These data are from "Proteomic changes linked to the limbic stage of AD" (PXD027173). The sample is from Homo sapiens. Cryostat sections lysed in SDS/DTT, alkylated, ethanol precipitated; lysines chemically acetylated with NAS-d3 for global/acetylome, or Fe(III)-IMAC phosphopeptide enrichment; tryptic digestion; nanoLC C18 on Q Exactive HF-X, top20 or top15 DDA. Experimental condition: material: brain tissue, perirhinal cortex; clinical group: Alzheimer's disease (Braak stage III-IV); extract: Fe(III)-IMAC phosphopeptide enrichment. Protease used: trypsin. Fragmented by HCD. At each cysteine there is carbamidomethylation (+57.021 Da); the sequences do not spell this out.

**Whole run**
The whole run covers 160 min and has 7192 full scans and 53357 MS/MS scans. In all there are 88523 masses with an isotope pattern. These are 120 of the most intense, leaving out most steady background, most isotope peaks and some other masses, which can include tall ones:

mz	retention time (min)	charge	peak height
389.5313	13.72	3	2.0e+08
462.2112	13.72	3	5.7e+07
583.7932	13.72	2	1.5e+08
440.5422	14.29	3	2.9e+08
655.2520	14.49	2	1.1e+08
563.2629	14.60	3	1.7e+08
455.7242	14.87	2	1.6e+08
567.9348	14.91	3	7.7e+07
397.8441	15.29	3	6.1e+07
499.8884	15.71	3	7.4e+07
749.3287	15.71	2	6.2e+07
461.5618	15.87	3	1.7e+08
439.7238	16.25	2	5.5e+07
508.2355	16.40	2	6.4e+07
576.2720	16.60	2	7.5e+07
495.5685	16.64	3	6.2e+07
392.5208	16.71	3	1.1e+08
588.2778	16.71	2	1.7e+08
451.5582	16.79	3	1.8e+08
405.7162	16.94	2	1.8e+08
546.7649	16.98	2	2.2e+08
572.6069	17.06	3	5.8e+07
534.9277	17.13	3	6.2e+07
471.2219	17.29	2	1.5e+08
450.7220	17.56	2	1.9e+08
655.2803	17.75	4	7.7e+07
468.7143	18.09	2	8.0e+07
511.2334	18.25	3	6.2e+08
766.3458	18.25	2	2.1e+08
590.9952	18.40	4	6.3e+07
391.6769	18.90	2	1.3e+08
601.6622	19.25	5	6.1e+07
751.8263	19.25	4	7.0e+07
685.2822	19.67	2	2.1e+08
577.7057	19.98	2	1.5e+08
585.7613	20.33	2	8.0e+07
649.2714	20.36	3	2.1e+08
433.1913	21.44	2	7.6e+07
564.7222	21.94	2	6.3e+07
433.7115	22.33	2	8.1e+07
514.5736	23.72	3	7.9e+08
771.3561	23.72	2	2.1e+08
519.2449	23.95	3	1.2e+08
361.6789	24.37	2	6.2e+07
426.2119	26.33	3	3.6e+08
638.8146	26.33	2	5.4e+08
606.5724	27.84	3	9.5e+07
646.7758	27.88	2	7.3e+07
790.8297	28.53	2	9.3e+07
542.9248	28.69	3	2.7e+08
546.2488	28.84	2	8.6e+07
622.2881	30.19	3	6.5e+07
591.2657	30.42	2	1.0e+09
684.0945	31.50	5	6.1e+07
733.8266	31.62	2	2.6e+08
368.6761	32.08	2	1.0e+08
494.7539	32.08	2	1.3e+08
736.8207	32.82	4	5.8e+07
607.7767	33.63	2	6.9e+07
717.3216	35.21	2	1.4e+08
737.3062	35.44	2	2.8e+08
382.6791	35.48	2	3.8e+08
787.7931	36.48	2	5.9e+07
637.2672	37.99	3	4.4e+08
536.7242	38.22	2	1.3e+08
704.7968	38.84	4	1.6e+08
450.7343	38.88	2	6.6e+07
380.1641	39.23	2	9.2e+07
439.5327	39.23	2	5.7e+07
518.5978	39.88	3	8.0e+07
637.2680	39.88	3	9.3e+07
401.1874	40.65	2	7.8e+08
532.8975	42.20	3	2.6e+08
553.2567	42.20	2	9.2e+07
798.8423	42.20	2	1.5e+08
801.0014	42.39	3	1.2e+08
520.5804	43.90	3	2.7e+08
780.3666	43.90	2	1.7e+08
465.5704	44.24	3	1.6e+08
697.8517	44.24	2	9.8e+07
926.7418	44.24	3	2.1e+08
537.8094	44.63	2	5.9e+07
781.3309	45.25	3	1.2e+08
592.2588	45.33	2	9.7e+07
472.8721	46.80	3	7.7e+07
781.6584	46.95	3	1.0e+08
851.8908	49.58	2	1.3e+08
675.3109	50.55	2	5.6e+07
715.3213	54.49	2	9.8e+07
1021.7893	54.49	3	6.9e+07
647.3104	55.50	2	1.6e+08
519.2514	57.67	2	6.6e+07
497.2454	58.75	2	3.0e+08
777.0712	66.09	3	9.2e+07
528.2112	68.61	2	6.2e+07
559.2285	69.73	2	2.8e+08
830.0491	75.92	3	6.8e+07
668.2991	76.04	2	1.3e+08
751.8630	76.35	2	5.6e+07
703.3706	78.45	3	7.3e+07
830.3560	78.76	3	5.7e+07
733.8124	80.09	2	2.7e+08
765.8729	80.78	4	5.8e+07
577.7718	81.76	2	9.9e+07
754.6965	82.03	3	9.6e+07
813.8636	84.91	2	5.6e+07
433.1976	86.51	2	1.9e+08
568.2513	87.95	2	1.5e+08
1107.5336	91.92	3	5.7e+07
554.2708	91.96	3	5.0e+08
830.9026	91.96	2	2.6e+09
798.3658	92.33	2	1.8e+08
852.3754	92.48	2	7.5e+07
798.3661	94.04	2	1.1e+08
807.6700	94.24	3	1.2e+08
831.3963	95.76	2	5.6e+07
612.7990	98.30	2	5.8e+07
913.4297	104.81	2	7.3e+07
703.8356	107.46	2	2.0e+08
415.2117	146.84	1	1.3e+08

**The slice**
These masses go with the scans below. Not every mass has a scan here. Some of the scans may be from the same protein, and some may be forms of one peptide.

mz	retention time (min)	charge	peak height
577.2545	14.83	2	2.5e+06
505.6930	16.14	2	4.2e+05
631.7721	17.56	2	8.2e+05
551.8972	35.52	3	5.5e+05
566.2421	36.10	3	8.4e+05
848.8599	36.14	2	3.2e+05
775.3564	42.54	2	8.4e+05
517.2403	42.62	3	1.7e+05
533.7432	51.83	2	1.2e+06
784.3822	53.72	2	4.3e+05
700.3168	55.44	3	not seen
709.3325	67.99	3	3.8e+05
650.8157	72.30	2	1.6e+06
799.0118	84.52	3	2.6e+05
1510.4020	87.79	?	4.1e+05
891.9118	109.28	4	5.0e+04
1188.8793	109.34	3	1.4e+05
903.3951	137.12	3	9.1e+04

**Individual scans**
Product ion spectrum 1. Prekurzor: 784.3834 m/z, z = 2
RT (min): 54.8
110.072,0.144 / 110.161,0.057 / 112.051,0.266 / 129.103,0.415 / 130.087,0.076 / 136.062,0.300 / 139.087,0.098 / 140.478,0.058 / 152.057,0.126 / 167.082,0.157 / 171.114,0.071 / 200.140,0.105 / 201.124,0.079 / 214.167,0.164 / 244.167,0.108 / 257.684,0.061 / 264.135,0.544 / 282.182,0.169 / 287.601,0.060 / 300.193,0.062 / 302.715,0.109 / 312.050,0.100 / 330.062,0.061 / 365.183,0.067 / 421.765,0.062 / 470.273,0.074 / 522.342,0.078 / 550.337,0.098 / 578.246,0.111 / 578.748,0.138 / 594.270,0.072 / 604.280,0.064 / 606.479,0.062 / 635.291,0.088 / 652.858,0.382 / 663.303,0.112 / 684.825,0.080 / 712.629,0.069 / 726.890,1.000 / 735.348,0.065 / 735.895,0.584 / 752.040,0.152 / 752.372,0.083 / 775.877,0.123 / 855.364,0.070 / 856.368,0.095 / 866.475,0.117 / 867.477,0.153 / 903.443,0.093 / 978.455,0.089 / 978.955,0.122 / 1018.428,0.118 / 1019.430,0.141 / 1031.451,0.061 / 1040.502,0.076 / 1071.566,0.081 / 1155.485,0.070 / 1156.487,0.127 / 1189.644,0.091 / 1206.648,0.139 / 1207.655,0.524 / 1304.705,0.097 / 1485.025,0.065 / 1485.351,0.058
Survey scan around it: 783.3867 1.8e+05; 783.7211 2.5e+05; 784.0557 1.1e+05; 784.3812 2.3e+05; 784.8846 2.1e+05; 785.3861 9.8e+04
What each peak is: y_2 = 244.167, y_8 = 855.364, y_9 = 1018.428, y_10 = 1155.485, y_10²⁺ = 578.246, b_2 = 201.124, b_3 = 300.193, b_5 = 550.337, y_1-H2O = 129.103, y_1-NH3 = 130.087, b_3-H2O = 282.182, a_5 = 522.342, Imm-H = 110.072, y_10²⁺ 13C = 578.748, y_9 13C = 1019.430
Proposed peptides:
1) VTVLHYS[Phospho]GNVSSPK (uncertain)
2) VTVLHYSGNVSS[Phospho]PK (outside chance)
3) VTVLHYSGNVS[Phospho]SPK (outside chance)
The fragments leave the site open.

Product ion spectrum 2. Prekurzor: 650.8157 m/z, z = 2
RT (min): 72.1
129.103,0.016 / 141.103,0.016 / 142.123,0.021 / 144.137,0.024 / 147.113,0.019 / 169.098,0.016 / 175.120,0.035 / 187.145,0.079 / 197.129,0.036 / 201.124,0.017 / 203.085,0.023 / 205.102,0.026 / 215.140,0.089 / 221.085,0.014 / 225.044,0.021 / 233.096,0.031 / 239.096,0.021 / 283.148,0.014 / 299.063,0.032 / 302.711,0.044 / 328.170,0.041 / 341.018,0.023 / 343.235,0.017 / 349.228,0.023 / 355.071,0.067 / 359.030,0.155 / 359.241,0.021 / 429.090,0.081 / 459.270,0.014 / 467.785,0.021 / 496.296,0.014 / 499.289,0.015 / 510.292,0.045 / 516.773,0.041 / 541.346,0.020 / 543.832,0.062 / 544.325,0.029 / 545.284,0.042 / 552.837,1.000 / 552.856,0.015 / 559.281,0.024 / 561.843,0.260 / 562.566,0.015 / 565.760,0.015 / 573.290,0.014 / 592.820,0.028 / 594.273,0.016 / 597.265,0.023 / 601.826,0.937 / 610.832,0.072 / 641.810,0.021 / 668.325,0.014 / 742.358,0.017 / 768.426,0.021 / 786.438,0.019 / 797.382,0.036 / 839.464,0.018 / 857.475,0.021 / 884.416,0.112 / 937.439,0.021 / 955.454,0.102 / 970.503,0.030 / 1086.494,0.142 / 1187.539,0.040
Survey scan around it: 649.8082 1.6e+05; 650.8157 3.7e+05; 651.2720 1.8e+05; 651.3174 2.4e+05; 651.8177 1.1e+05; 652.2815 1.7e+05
What each peak is: y_1 = 147.113, y_3 = 343.235, y_5 = 597.265, y_7 = 797.382, y_8 = 884.416, y_9 = 955.454, y_10 = 1086.494, y_11 = 1187.539, y_11²⁺ = 594.273, b_2 = 215.140, y_1-H2O = 129.103, y_5-H3PO4 = 499.289, y_8-H3PO4 = 786.438, y_9-H3PO4 = 857.475, y_9-H2O = 937.439, y_11-H3PO4²⁺ = 545.284, b_2-H2O = 197.129, b_3-H2O = 328.170, a_2 = 187.145, precursor-H3PO4²⁺ = 601.826, precursor-H2O²⁺ = 641.810, int(SL) = 201.124, int(MA) = 203.085, int(TM-CO) = 205.102, int(TM) = 233.096
Proposed peptides:
1) ITMASSLSS[Phospho]PVK (favoured)
2) ITMASSLS[Phospho]SPVK (outside chance)
The fragments leave the site open.

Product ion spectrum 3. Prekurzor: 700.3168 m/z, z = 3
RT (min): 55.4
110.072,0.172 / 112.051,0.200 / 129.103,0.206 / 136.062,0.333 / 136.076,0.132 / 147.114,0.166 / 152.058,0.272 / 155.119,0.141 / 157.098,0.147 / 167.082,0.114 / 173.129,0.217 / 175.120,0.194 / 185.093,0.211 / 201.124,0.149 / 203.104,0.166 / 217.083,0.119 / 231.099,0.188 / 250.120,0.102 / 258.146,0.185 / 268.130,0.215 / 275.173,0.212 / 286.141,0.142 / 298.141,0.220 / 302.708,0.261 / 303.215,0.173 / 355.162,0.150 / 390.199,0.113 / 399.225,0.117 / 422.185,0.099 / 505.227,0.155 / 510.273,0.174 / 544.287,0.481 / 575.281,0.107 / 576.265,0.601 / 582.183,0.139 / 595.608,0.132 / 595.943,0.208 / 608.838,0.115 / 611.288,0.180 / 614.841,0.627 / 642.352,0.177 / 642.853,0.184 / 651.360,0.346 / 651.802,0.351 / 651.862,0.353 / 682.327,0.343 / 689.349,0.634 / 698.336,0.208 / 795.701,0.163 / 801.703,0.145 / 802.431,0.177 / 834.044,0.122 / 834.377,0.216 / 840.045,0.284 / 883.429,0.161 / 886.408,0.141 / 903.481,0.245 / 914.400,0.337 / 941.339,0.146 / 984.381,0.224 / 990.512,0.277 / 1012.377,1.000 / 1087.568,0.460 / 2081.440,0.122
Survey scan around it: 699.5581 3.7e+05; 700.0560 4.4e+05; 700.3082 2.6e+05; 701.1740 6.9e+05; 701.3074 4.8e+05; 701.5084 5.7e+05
What each peak is: y_1 = 147.114, y_2 = 275.173, y_3 = 390.199, y_4 = 505.227, y_5 = 576.265, y_6 = 689.349, y_7 = 802.431, y_8 = 903.481, y_9 = 990.512, y_10 = 1087.568, y_10²⁺ = 544.287, b_8 = 941.339, b_9 = 1012.377, y_1-H2O = 129.103, y_2-NH3 = 258.146, b_8-H3PO4²⁺ = 422.185, b_9-H3PO4 = 914.400, a_9 = 984.381, int(PST-H2O) = 268.130, int(PST) = 286.141, int(EGAP) = 355.162, int(PSTL) = 399.225
Proposed peptides:
1) S[Phospho]TDRSQEGAPSTLLADDQK (uncertain)
2) STDRS[Phospho]QEGAPSTLLADDQK (outside chance)
3) ST[Phospho]DRSQEGAPSTLLADDQK (outside chance)
The fragments leave the site open.

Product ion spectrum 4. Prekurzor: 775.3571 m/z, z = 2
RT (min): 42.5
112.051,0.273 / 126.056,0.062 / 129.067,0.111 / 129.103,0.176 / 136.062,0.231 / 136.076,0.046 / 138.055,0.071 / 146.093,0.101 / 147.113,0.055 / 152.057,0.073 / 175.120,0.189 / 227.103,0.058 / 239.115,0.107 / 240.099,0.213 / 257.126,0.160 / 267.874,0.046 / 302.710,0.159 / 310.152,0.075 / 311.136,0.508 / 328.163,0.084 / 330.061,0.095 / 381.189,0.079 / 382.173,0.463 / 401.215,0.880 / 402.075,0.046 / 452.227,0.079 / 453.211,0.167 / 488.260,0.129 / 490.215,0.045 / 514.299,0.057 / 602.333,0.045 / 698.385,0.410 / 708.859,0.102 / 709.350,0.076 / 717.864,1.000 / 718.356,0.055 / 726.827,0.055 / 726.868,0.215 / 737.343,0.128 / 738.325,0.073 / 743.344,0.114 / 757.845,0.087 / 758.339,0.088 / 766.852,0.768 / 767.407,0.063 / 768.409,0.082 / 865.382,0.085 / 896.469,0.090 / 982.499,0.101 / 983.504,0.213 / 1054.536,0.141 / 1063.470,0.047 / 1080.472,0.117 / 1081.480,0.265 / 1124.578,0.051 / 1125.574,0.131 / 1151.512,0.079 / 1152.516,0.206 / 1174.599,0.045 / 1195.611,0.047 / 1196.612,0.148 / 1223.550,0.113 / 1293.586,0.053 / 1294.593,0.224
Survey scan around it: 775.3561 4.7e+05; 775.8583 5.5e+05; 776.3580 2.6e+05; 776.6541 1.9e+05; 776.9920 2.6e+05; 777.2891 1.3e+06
What each peak is: y_1 = 175.120, y_3 = 401.215, y_4 = 514.299, y_6 = 698.385, y_7 = 865.382, y_9 = 1080.472, y_10 = 1151.512, y_12 = 1293.586, b_2 = 257.126, b_3 = 328.163, y_7-H3PO4 = 767.407, y_9-H3PO4 = 982.499, y_11-H3PO4 = 1124.578, y_12-H3PO4 = 1195.611, b_2-H2O = 239.115, b_2-NH3 = 240.099, b_3-H2O = 310.152, b_3-NH3 = 311.136, b_4-H2O = 381.189, b_4-NH3 = 382.173, b_5-H2O = 452.227, b_5-NH3 = 453.211, int(PE) = 227.103
Proposed peptides:
1) QQAAASQS[Phospho]PSLPER (secure)

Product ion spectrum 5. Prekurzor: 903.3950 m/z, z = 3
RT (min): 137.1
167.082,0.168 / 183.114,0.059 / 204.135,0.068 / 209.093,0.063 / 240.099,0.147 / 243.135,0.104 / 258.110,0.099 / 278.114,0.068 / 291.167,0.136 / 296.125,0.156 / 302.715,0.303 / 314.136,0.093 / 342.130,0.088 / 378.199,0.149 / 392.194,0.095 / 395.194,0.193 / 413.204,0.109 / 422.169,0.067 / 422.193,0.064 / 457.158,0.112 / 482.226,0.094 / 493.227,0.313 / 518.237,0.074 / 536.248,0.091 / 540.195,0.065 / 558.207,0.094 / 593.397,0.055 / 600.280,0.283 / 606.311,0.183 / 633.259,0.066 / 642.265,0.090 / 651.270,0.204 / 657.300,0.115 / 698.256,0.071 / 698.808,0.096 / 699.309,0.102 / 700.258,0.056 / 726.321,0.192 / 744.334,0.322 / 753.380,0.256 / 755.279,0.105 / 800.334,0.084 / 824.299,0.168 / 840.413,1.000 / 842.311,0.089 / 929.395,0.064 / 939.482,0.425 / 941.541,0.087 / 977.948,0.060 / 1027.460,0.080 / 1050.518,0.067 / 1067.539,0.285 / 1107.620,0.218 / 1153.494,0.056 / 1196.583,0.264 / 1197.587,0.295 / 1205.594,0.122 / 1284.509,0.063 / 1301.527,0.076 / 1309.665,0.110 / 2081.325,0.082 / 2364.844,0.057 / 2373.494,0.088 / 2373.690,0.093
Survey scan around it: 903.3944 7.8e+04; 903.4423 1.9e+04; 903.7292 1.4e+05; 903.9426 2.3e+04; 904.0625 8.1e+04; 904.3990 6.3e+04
What each peak is: y_2 = 204.135, y_3 = 291.167, y_4 = 378.199, y_5 = 493.227, y_6 = 606.311, y_7 = 753.380, y_8 = 840.413, y_9 = 939.482, y_10 = 1067.539, y_11 = 1196.583, y_12 = 1309.665, b_2 = 209.093, b_6 = 698.256, b_7 = 755.279, b_8 = 842.311, y_10-NH3 = 1050.518, b_6-H3PO4 = 600.280, b_7-H3PO4 = 657.300, b_8-H3PO4 = 744.334, b_8-H2O = 824.299, b_13-H3PO4 = 1301.527, int(EQ-H2O) = 240.099, int(LE) = 243.135, int(EQ) = 258.110, int(SPE-H2O) = 296.125, int(SPE) = 314.136, int(PED) = 342.130, int(PEDD) = 457.158, int(PEDDT) = 558.207, y_11 13C = 1197.587
Proposed peptides:
1) [Gln->pyro-Glu]-QPPS[Phospho]PQGSPEDDTLEQVSFLDSSGK (secure)

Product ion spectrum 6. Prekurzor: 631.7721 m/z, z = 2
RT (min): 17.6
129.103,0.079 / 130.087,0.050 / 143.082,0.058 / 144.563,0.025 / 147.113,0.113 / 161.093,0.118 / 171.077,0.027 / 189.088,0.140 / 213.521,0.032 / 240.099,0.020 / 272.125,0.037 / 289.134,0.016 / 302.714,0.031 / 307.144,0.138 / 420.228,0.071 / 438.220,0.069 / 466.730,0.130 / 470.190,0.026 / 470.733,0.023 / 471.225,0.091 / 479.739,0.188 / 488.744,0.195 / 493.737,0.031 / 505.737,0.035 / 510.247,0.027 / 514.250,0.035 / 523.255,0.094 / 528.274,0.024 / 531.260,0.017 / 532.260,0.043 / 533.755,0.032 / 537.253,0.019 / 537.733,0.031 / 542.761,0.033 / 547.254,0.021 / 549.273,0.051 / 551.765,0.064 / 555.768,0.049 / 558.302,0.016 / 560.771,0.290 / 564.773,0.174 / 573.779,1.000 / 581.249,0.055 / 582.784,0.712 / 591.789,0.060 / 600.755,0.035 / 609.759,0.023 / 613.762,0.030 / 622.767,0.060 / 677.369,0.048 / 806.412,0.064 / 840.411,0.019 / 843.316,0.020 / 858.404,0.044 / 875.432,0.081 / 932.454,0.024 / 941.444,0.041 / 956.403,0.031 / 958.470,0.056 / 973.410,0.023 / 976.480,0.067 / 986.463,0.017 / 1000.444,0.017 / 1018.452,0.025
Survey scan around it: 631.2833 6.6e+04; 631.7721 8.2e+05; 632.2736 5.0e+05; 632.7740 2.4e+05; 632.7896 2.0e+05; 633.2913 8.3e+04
What each peak is: y_1 = 147.113, y_2 = 307.144, y_3 = 420.228, y_4 = 549.273, y_5 = 677.369, y_6 = 806.412, y_7 = 973.410, y_8²⁺ = 537.733, y_9²⁺ = 581.249, b_2 = 189.088, b_7 = 843.316, b_8 = 956.403, y_1-H2O = 129.103, y_1-NH3 = 130.087, y_2-H2O = 289.134, y_4-H2O = 531.260, y_7-H3PO4 = 875.432, y_7-H3PO4²⁺ = 438.220, y_8-H3PO4 = 976.480, y_8-H3PO4²⁺ = 488.744, y_9-H3PO4²⁺ = 532.260, b_2-H2O = 171.077, b_3-H2O = 272.125, b_8-NH3²⁺ = 470.190, b_9-H3PO4 = 1018.452, a_2 = 161.093, precursor-H3PO4²⁺ = 582.784, precursor-H2O²⁺ = 622.767
Proposed peptides:
1) TSTS[Phospho]EKELCK (secure)

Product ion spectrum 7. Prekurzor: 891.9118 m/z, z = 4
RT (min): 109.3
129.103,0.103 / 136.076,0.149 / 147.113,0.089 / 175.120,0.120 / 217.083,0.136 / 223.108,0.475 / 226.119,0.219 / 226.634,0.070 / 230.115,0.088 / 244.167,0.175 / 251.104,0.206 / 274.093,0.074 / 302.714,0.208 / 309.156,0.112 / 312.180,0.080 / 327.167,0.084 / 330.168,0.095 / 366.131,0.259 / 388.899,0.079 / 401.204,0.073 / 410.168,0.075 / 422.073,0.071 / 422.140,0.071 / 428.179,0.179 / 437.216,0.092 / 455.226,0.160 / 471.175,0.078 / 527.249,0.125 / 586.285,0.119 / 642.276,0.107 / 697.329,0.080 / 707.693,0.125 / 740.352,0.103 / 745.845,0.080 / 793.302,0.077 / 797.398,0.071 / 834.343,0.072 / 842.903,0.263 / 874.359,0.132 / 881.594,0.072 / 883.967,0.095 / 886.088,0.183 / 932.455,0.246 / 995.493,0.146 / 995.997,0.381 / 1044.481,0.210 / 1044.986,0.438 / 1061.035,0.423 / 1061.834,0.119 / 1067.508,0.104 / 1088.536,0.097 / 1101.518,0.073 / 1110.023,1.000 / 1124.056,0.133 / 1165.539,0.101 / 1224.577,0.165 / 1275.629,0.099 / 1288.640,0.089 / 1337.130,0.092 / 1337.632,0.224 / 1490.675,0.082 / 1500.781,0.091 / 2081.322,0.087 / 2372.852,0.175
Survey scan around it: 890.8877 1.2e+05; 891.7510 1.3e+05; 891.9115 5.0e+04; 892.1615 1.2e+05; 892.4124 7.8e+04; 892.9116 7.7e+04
What each peak is: y_1 = 147.113, y_2 = 244.167, y_11 = 1275.629, y_13 = 1500.781, y_16²⁺ = 932.455, y_19²⁺ = 1110.023, y_19³⁺ = 740.352, y_21²⁺ = 1224.577, y_23²⁺ = 1337.130, b_2 = 251.104, b_3 = 366.131, b_8 = 793.302, y_1-H2O = 129.103, y_19-H3PO4²⁺ = 1061.035, y_19-NH3²⁺ = 1101.518, y_20-NH3²⁺ = 1165.539, b_9-H2O = 874.359, a_2 = 223.108, int(PQT-H2O) = 309.156, int(PQT) = 327.167, int(PSAGD) = 428.179, int(PQTQ) = 455.226, int(PSAGDV) = 527.249, Imm-Y = 136.076, y_23²⁺ 13C = 1337.632
Proposed peptides:
1) SYDPSAGDVPQTQPEEPVS[Phospho]PKPSPTFMELEPK (probable)

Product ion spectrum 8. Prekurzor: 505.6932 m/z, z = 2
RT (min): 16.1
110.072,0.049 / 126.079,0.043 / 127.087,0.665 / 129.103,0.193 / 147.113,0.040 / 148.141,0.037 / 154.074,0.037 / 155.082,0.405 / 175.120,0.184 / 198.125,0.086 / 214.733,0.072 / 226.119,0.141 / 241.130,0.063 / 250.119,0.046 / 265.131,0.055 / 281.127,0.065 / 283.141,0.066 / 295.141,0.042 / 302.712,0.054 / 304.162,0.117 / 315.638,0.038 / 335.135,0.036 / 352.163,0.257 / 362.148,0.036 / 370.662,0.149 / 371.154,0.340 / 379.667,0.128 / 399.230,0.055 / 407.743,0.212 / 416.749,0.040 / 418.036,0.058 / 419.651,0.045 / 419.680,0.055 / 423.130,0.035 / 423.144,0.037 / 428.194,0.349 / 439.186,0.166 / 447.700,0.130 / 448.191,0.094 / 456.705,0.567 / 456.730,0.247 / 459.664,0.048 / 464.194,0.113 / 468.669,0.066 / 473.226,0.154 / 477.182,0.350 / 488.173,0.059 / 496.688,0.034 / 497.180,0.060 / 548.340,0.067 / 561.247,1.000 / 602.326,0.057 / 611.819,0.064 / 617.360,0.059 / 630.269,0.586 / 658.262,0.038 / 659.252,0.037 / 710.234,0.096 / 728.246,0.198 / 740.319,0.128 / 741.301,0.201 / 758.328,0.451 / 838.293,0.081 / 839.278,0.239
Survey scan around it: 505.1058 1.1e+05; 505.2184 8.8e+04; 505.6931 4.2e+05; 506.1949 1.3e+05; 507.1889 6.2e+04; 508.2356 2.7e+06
What each peak is: y_1 = 175.120, y_2 = 304.162, y_3 = 464.194, y_4 = 561.247, y_4²⁺ = 281.127, y_5 = 728.246, y_7²⁺ = 477.182, b_2 = 155.082, b_3 = 283.141, y_5-H3PO4 = 630.269, y_5-H2O = 710.234, y_5-H3PO4²⁺ = 315.638, y_6-H3PO4 = 758.328, y_6-H2O = 838.293, y_6-NH3 = 839.278, y_6-H3PO4²⁺ = 379.667, y_6-H2O²⁺ = 419.651, y_7-H3PO4²⁺ = 428.194, y_7-NH3²⁺ = 468.669, b_3-H2O = 265.131, b_4-H3PO4 = 352.163, a_2 = 127.087, precursor-H3PO4²⁺ = 456.705, precursor-H2O²⁺ = 496.688, precursor-NH3²⁺ = 497.180, int(PQ-CO) = 198.125, int(PQ) = 226.119
Proposed peptides:
1) GPQS[Phospho]PCER (secure)

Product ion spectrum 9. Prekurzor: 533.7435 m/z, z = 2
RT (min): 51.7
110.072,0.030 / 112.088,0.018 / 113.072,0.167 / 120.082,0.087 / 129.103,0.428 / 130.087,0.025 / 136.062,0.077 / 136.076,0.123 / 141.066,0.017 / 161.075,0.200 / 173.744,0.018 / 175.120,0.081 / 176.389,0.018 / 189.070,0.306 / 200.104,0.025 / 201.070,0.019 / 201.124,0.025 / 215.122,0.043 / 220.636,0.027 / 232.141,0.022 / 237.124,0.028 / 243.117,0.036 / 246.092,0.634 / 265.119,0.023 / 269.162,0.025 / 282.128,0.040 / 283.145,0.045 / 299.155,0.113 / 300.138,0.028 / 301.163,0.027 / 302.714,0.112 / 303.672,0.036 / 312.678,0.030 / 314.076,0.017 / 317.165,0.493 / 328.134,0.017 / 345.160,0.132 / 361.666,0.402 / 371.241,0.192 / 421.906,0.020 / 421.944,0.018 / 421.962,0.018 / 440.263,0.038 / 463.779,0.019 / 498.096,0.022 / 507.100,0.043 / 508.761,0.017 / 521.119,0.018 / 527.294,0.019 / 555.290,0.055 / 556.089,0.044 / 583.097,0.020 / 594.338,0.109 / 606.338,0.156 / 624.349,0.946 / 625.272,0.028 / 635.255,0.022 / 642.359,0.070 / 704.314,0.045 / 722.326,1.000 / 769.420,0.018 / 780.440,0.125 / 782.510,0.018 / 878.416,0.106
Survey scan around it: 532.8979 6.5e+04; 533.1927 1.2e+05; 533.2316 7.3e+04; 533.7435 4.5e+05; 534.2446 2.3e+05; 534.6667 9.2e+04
What each peak is: y_1 = 175.120, y_3 = 371.241, y_5 = 625.272, y_6 = 722.326, y_6²⁺ = 361.666, y_8 = 878.416, b_2 = 189.070, b_3 = 246.092, b_4 = 345.160, y_4-H3PO4 = 440.263, y_5-H3PO4 = 527.294, y_6-H3PO4 = 624.349, y_6-H2O = 704.314, y_6-H3PO4²⁺ = 312.678, y_8-H3PO4 = 780.440, a_2 = 161.075, a_4 = 317.165, Imm-R-NH3 = 112.088
Proposed peptides:
1) GMGVPSS[Phospho]PVR (secure)

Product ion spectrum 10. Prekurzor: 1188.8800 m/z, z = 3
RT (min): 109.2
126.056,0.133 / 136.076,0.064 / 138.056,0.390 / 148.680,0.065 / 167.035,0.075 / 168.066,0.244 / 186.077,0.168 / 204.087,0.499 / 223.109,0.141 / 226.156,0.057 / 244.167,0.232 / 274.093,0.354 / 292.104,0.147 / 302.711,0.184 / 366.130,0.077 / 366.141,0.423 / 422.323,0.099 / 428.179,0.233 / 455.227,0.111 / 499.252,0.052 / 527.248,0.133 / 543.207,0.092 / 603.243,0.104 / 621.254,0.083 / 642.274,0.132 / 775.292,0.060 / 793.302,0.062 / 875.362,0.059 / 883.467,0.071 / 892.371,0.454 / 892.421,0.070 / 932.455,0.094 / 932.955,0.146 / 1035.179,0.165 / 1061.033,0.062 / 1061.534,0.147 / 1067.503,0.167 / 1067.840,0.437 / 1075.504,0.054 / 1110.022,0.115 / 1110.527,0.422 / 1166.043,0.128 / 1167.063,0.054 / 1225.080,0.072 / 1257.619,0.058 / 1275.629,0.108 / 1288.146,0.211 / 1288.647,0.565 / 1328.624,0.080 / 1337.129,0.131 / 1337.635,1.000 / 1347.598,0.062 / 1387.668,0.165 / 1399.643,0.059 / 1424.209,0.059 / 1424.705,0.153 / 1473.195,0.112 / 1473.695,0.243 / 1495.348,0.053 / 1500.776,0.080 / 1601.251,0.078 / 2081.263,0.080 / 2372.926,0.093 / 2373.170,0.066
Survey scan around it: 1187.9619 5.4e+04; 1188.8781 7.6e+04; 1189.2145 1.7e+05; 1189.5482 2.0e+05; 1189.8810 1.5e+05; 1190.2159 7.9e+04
The same neutral mass as scan 7, at another charge and at about the same time. Shared peaks include scan 7's b_3, b_8, y_2, y_11, y_13, y_16²⁺, y_19²⁺ and y_23²⁺.
What each peak is: y_2 = 244.167, y_11 = 1275.629, y_13 = 1500.776, y_16²⁺ = 932.455, y_19²⁺ = 1110.022, y_23²⁺ = 1337.129, b_3 = 366.130, b_6 = 621.254, b_8 = 793.302, b_9 = 892.371, y_2-H2O = 226.156, y_11-H2O = 1257.619, y_16-H3PO4²⁺ = 883.467, y_19-H3PO4²⁺ = 1061.033, y_23-H3PO4²⁺ = 1288.146, y_23-NH3²⁺ = 1328.624, b_6-H2O = 603.243, b_8-H2O = 775.292, a_2 = 223.109, int(PSAGD) = 428.179, int(PQTQ) = 455.227, int(PSAGDV) = 527.248, Imm-Y = 136.076, y_16²⁺ 13C = 932.955, y_19-H3PO4²⁺ 13C = 1061.534, y_23-H3PO4²⁺ 13C = 1288.647
Proposed peptides:
1) SYDPSAGDVPQTQPEEPVS[Phospho]PKPSPTFMELEPK (probable)

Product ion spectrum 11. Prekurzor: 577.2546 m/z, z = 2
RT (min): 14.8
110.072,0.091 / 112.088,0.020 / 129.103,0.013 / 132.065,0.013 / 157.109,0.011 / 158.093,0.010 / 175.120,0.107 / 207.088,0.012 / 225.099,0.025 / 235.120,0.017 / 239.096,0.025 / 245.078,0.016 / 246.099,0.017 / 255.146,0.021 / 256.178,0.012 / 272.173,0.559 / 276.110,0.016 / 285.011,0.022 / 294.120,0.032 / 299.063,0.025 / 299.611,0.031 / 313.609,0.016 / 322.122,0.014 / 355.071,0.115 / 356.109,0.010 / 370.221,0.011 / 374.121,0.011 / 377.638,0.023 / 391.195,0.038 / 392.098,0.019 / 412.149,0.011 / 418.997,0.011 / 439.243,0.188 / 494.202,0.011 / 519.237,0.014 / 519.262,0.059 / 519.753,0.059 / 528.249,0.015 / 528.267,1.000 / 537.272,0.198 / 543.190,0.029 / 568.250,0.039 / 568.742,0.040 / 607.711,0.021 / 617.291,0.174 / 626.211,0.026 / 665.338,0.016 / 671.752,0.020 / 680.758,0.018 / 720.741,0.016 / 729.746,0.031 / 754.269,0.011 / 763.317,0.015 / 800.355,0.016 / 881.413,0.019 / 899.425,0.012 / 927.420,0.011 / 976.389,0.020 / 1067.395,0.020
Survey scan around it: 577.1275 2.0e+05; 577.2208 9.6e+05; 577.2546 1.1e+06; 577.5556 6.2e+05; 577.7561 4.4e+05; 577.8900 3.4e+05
What each peak is: y_1 = 175.120, y_3 = 391.195, y_5 = 617.291, b_2 = 256.178, b_3 = 370.221, b_6 = 763.317, y_1-H2O = 157.109, y_1-NH3 = 158.093, y_7-H3PO4 = 800.355, y_8-H3PO4 = 899.425, b_4-H3PO4 = 439.243, b_6-H3PO4 = 665.338, b_8-H3PO4 = 881.413, precursor-H3PO4²⁺ = 528.267, precursor-H2O²⁺ = 568.250, precursor-NH3²⁺ = 568.742, Imm-R-NH3 = 112.088
Proposed peptides:
1) RVNS[Phospho]PESER (secure)

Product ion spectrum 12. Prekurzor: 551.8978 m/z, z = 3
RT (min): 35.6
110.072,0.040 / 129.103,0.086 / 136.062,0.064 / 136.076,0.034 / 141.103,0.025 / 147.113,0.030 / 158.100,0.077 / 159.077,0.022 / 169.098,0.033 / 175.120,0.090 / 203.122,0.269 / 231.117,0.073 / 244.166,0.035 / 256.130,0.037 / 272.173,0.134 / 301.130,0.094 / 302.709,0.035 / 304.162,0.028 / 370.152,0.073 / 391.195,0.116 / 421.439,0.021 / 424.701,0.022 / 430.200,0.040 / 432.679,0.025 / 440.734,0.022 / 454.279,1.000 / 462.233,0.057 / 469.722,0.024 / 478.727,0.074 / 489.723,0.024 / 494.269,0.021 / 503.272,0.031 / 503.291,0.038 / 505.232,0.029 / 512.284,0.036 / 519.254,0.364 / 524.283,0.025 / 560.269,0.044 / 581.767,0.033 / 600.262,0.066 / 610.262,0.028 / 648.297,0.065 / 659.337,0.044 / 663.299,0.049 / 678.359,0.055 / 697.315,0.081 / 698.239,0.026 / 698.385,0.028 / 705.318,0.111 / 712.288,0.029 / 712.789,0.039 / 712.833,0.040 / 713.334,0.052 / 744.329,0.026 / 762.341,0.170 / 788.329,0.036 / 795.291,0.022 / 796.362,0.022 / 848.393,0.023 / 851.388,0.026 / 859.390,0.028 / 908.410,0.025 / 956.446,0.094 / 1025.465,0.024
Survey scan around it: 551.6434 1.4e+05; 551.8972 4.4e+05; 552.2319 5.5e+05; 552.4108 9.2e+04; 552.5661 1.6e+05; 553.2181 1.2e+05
What each peak is: y_1 = 175.120, y_2 = 304.162, y_3 = 391.195, y_4 = 462.233, y_5 = 519.254, y_6 = 648.297, y_7 = 705.318, y_8 = 762.341, y_9 = 859.390, y_9²⁺ = 430.200, y_10 = 956.446, y_10²⁺ = 478.727, y_13²⁺ = 712.288, b_2 = 231.117, b_5 = 698.239, b_6 = 795.291, y_8-H2O = 744.329, y_10-H2O²⁺ = 469.722, y_11-H3PO4 = 1025.465, y_12-H3PO4²⁺ = 581.767, y_13-H3PO4²⁺ = 663.299, y_14-H3PO4²⁺ = 712.833, b_5-H3PO4 = 600.262, b_6-H3PO4 = 697.315, b_8-H3PO4 = 851.388, b_9-H3PO4 = 908.410, a_2 = 203.122, int(AS) = 159.077, int(YH) = 301.130, Imm-H = 110.072, Imm-Y = 136.076, y_13²⁺ 13C = 712.789, y_14-H3PO4²⁺ 13C = 713.334
Proposed peptides:
1) MVYHS[Phospho]PPGGEGASER (secure)

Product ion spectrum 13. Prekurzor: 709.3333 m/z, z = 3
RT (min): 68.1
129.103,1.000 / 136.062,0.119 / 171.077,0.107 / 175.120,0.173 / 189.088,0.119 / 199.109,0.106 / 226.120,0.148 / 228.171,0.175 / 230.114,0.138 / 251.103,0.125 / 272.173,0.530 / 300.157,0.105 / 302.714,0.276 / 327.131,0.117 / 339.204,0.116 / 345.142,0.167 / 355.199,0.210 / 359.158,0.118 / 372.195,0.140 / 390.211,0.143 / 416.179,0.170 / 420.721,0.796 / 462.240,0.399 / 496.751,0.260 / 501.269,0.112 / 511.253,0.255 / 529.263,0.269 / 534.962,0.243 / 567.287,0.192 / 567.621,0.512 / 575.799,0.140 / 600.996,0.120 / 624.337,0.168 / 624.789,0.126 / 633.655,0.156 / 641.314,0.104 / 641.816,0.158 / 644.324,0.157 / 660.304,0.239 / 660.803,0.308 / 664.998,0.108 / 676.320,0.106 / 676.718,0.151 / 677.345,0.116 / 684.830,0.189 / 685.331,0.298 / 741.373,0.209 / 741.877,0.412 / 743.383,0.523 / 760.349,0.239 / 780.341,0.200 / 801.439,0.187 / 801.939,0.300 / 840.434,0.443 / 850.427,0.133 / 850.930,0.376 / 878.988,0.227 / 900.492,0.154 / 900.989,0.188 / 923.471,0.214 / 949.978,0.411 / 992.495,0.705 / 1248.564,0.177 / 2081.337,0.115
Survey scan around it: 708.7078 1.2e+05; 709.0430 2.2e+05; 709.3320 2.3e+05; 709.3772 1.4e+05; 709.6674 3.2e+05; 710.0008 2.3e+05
What each peak is: y_1 = 175.120, y_3 = 390.211, y_6 = 743.383, y_6²⁺ = 372.195, y_7 = 840.434, y_7²⁺ = 420.721, b_3 = 230.114, b_4 = 345.142, b_5 = 416.179, b_6 = 529.263, y_8-H3PO4 = 923.471, y_8-H3PO4²⁺ = 462.240, b_4-H2O = 327.131, b_6-H2O = 511.253, b_7-H2O = 624.337, a_6 = 501.269, int(DAL) = 300.157
Proposed peptides:
1) AGTDALLSTSTST[Phospho]PPQQNTR (favoured)

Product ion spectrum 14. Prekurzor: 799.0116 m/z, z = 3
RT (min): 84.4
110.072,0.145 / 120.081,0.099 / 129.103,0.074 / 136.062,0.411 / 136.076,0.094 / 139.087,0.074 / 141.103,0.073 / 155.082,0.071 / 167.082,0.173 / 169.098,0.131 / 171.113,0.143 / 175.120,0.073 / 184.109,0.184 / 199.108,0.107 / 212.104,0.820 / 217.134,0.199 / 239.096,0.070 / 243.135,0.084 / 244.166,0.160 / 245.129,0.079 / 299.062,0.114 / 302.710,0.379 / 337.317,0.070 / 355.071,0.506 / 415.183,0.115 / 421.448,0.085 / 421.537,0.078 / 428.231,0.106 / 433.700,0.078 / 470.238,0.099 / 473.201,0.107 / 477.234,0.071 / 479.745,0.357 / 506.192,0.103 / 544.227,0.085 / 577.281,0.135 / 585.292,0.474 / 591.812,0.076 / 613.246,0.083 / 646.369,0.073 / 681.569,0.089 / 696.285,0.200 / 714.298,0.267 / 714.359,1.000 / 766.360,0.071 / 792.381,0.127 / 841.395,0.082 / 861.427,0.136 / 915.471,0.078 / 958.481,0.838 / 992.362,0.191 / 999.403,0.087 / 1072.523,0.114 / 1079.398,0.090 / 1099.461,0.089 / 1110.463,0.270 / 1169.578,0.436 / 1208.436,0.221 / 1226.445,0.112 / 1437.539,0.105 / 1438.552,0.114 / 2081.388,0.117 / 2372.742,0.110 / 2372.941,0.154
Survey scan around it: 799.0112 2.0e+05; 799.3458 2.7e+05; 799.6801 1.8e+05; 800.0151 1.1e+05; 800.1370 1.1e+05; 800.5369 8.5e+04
What each peak is: y_4 = 470.238, y_6 = 714.359, y_7 = 861.427, y_8 = 958.481, y_8²⁺ = 479.745, y_9 = 1072.523, y_10 = 1169.578, y_10²⁺ = 585.292, y_14²⁺ = 792.381, b_2 = 199.108, b_4 = 415.183, b_5 = 544.227, b_11 = 1226.445, b_13 = 1437.539, y_1-H2O = 129.103, b_6-H3PO4 = 613.246, b_7-H3PO4 = 714.298, b_9-H2O = 992.362, b_10-H2O = 1079.398, b_11-H2O = 1208.436, a_2 = 171.113, precursor-H3PO4³⁺ = 766.360, int(PN-CO) = 184.109, int(PN) = 212.104, int(PF-CO) = 217.134, int(PF) = 245.129, Imm-H = 110.072, Imm-F = 120.081, b_13 13C = 1438.552
Proposed peptides:
1) TPTDES[Phospho]TPTSEPNPFPFHEGK (uncertain)
2) TPTDEST[Phospho]PTSEPNPFPFHEGK (uncertain)
The fragments leave the site open.

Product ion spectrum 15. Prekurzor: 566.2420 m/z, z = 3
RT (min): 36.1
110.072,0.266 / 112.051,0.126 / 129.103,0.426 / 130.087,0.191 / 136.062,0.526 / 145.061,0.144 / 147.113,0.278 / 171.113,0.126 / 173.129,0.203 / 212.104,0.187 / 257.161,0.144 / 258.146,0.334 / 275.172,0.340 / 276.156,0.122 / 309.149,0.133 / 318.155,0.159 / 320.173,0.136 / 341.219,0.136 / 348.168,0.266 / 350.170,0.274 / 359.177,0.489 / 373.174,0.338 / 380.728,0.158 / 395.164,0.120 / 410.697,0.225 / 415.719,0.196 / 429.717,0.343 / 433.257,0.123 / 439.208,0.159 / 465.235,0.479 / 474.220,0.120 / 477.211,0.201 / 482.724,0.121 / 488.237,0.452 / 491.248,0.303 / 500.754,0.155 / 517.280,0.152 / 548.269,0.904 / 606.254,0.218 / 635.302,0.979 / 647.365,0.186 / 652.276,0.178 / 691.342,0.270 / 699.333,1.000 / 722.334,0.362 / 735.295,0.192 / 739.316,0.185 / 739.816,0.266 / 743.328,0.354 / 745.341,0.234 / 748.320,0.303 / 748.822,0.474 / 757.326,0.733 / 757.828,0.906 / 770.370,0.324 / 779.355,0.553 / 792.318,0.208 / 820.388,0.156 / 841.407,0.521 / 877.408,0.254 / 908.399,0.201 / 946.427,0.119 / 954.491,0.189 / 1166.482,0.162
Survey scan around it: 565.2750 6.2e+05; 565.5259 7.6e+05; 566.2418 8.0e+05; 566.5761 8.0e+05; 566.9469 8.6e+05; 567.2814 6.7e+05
What each peak is: y_1 = 147.113, y_2 = 275.172, y_4 = 491.248, y_5 = 548.269, y_6 = 635.302, y_6²⁺ = 318.155, y_7 = 722.334, y_8 = 779.355, y_9 = 908.399, y_11 = 1166.482, y_12²⁺ = 652.276, y_14²⁺ = 792.318, b_6²⁺ = 395.164, y_1-H2O = 129.103, y_1-NH3 = 130.087, y_2-H2O = 257.161, y_2-NH3 = 258.146, y_4-NH3 = 474.220, y_6-H2O²⁺ = 309.149, y_14-H3PO4²⁺ = 743.328, b_4-H3PO4 = 433.257, b_6-H3PO4 = 691.342, b_7-H3PO4 = 820.388, b_7-H3PO4²⁺ = 410.697, b_8-H3PO4 = 877.408, b_8-H3PO4²⁺ = 439.208, b_9-H3PO4²⁺ = 482.724, Imm-H = 110.072
Proposed peptides:
1) LS[Phospho]LHEEEGSSGSEQK (secure)

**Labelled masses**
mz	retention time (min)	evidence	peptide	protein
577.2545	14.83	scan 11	RVNS[Phospho]PESER	TTBK1
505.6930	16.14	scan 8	GPQS[Phospho]PCER	ANK3
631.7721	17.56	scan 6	TSTS[Phospho]EKELCK	ANK3
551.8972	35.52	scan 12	MVYHS[Phospho]PPGGEGASER	ANK3
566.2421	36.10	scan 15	LS[Phospho]LHEEEGSSGSEQK	ANK3
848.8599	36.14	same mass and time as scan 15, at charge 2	LS[Phospho]LHEEEGSSGSEQK	ANK3
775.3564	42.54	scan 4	QQAAASQS[Phospho]PSLPER	ANK3
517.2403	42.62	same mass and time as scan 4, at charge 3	QQAAASQS[Phospho]PSLPER	ANK3
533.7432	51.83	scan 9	GMGVPSS[Phospho]PVR	TTBK1
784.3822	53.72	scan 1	VTVLHYS[Phospho]GNVSSPK (site uncertain)	ANK3
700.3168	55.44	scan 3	S[Phospho]TDRSQEGAPSTLLADDQK (site uncertain)	TTBK1
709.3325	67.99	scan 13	AGTDALLSTSTST[Phospho]PPQQNTR (uncertain)	TTBK1, if the peptide is right
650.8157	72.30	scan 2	ITMASSLSS[Phospho]PVK (site uncertain)	ANK3
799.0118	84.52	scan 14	TPTDES[Phospho]TPTSEPNPFPFHEGK (site uncertain)	ANK3
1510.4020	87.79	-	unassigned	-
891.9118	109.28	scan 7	SYDPSAGDVPQTQPEEPVS[Phospho]PKPSPTFMELEPK	ANK3
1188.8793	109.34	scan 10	SYDPSAGDVPQTQPEEPVS[Phospho]PKPSPTFMELEPK	ANK3
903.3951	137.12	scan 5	[Gln->pyro-Glu]-QPPS[Phospho]PQGSPEDDTLEQVSFLDSSGK	ANK3

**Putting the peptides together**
- Scans 1, 2, 4, 5, 6, 7, 8, 10, 12, 14 and 15: 10 peptides of Ankyrin-3 (ANK3, Q12955). These scans cover residues 1694-1705, 2002-2015, 2088-2097, 2175-2206, 2252-2266, 2539-2552, 3140-3164, 3587-3607, 4082-4089 and 4341-4355 of its 4377 residues.
- Scans 3, 9 and 11: 3 peptides of Tau-tubulin kinase 1 (TTBK1, Q5TCY1). These scans cover residues 427-436, 453-461 and 796-814 of its 1321 residues. Scan 13 may belong here too.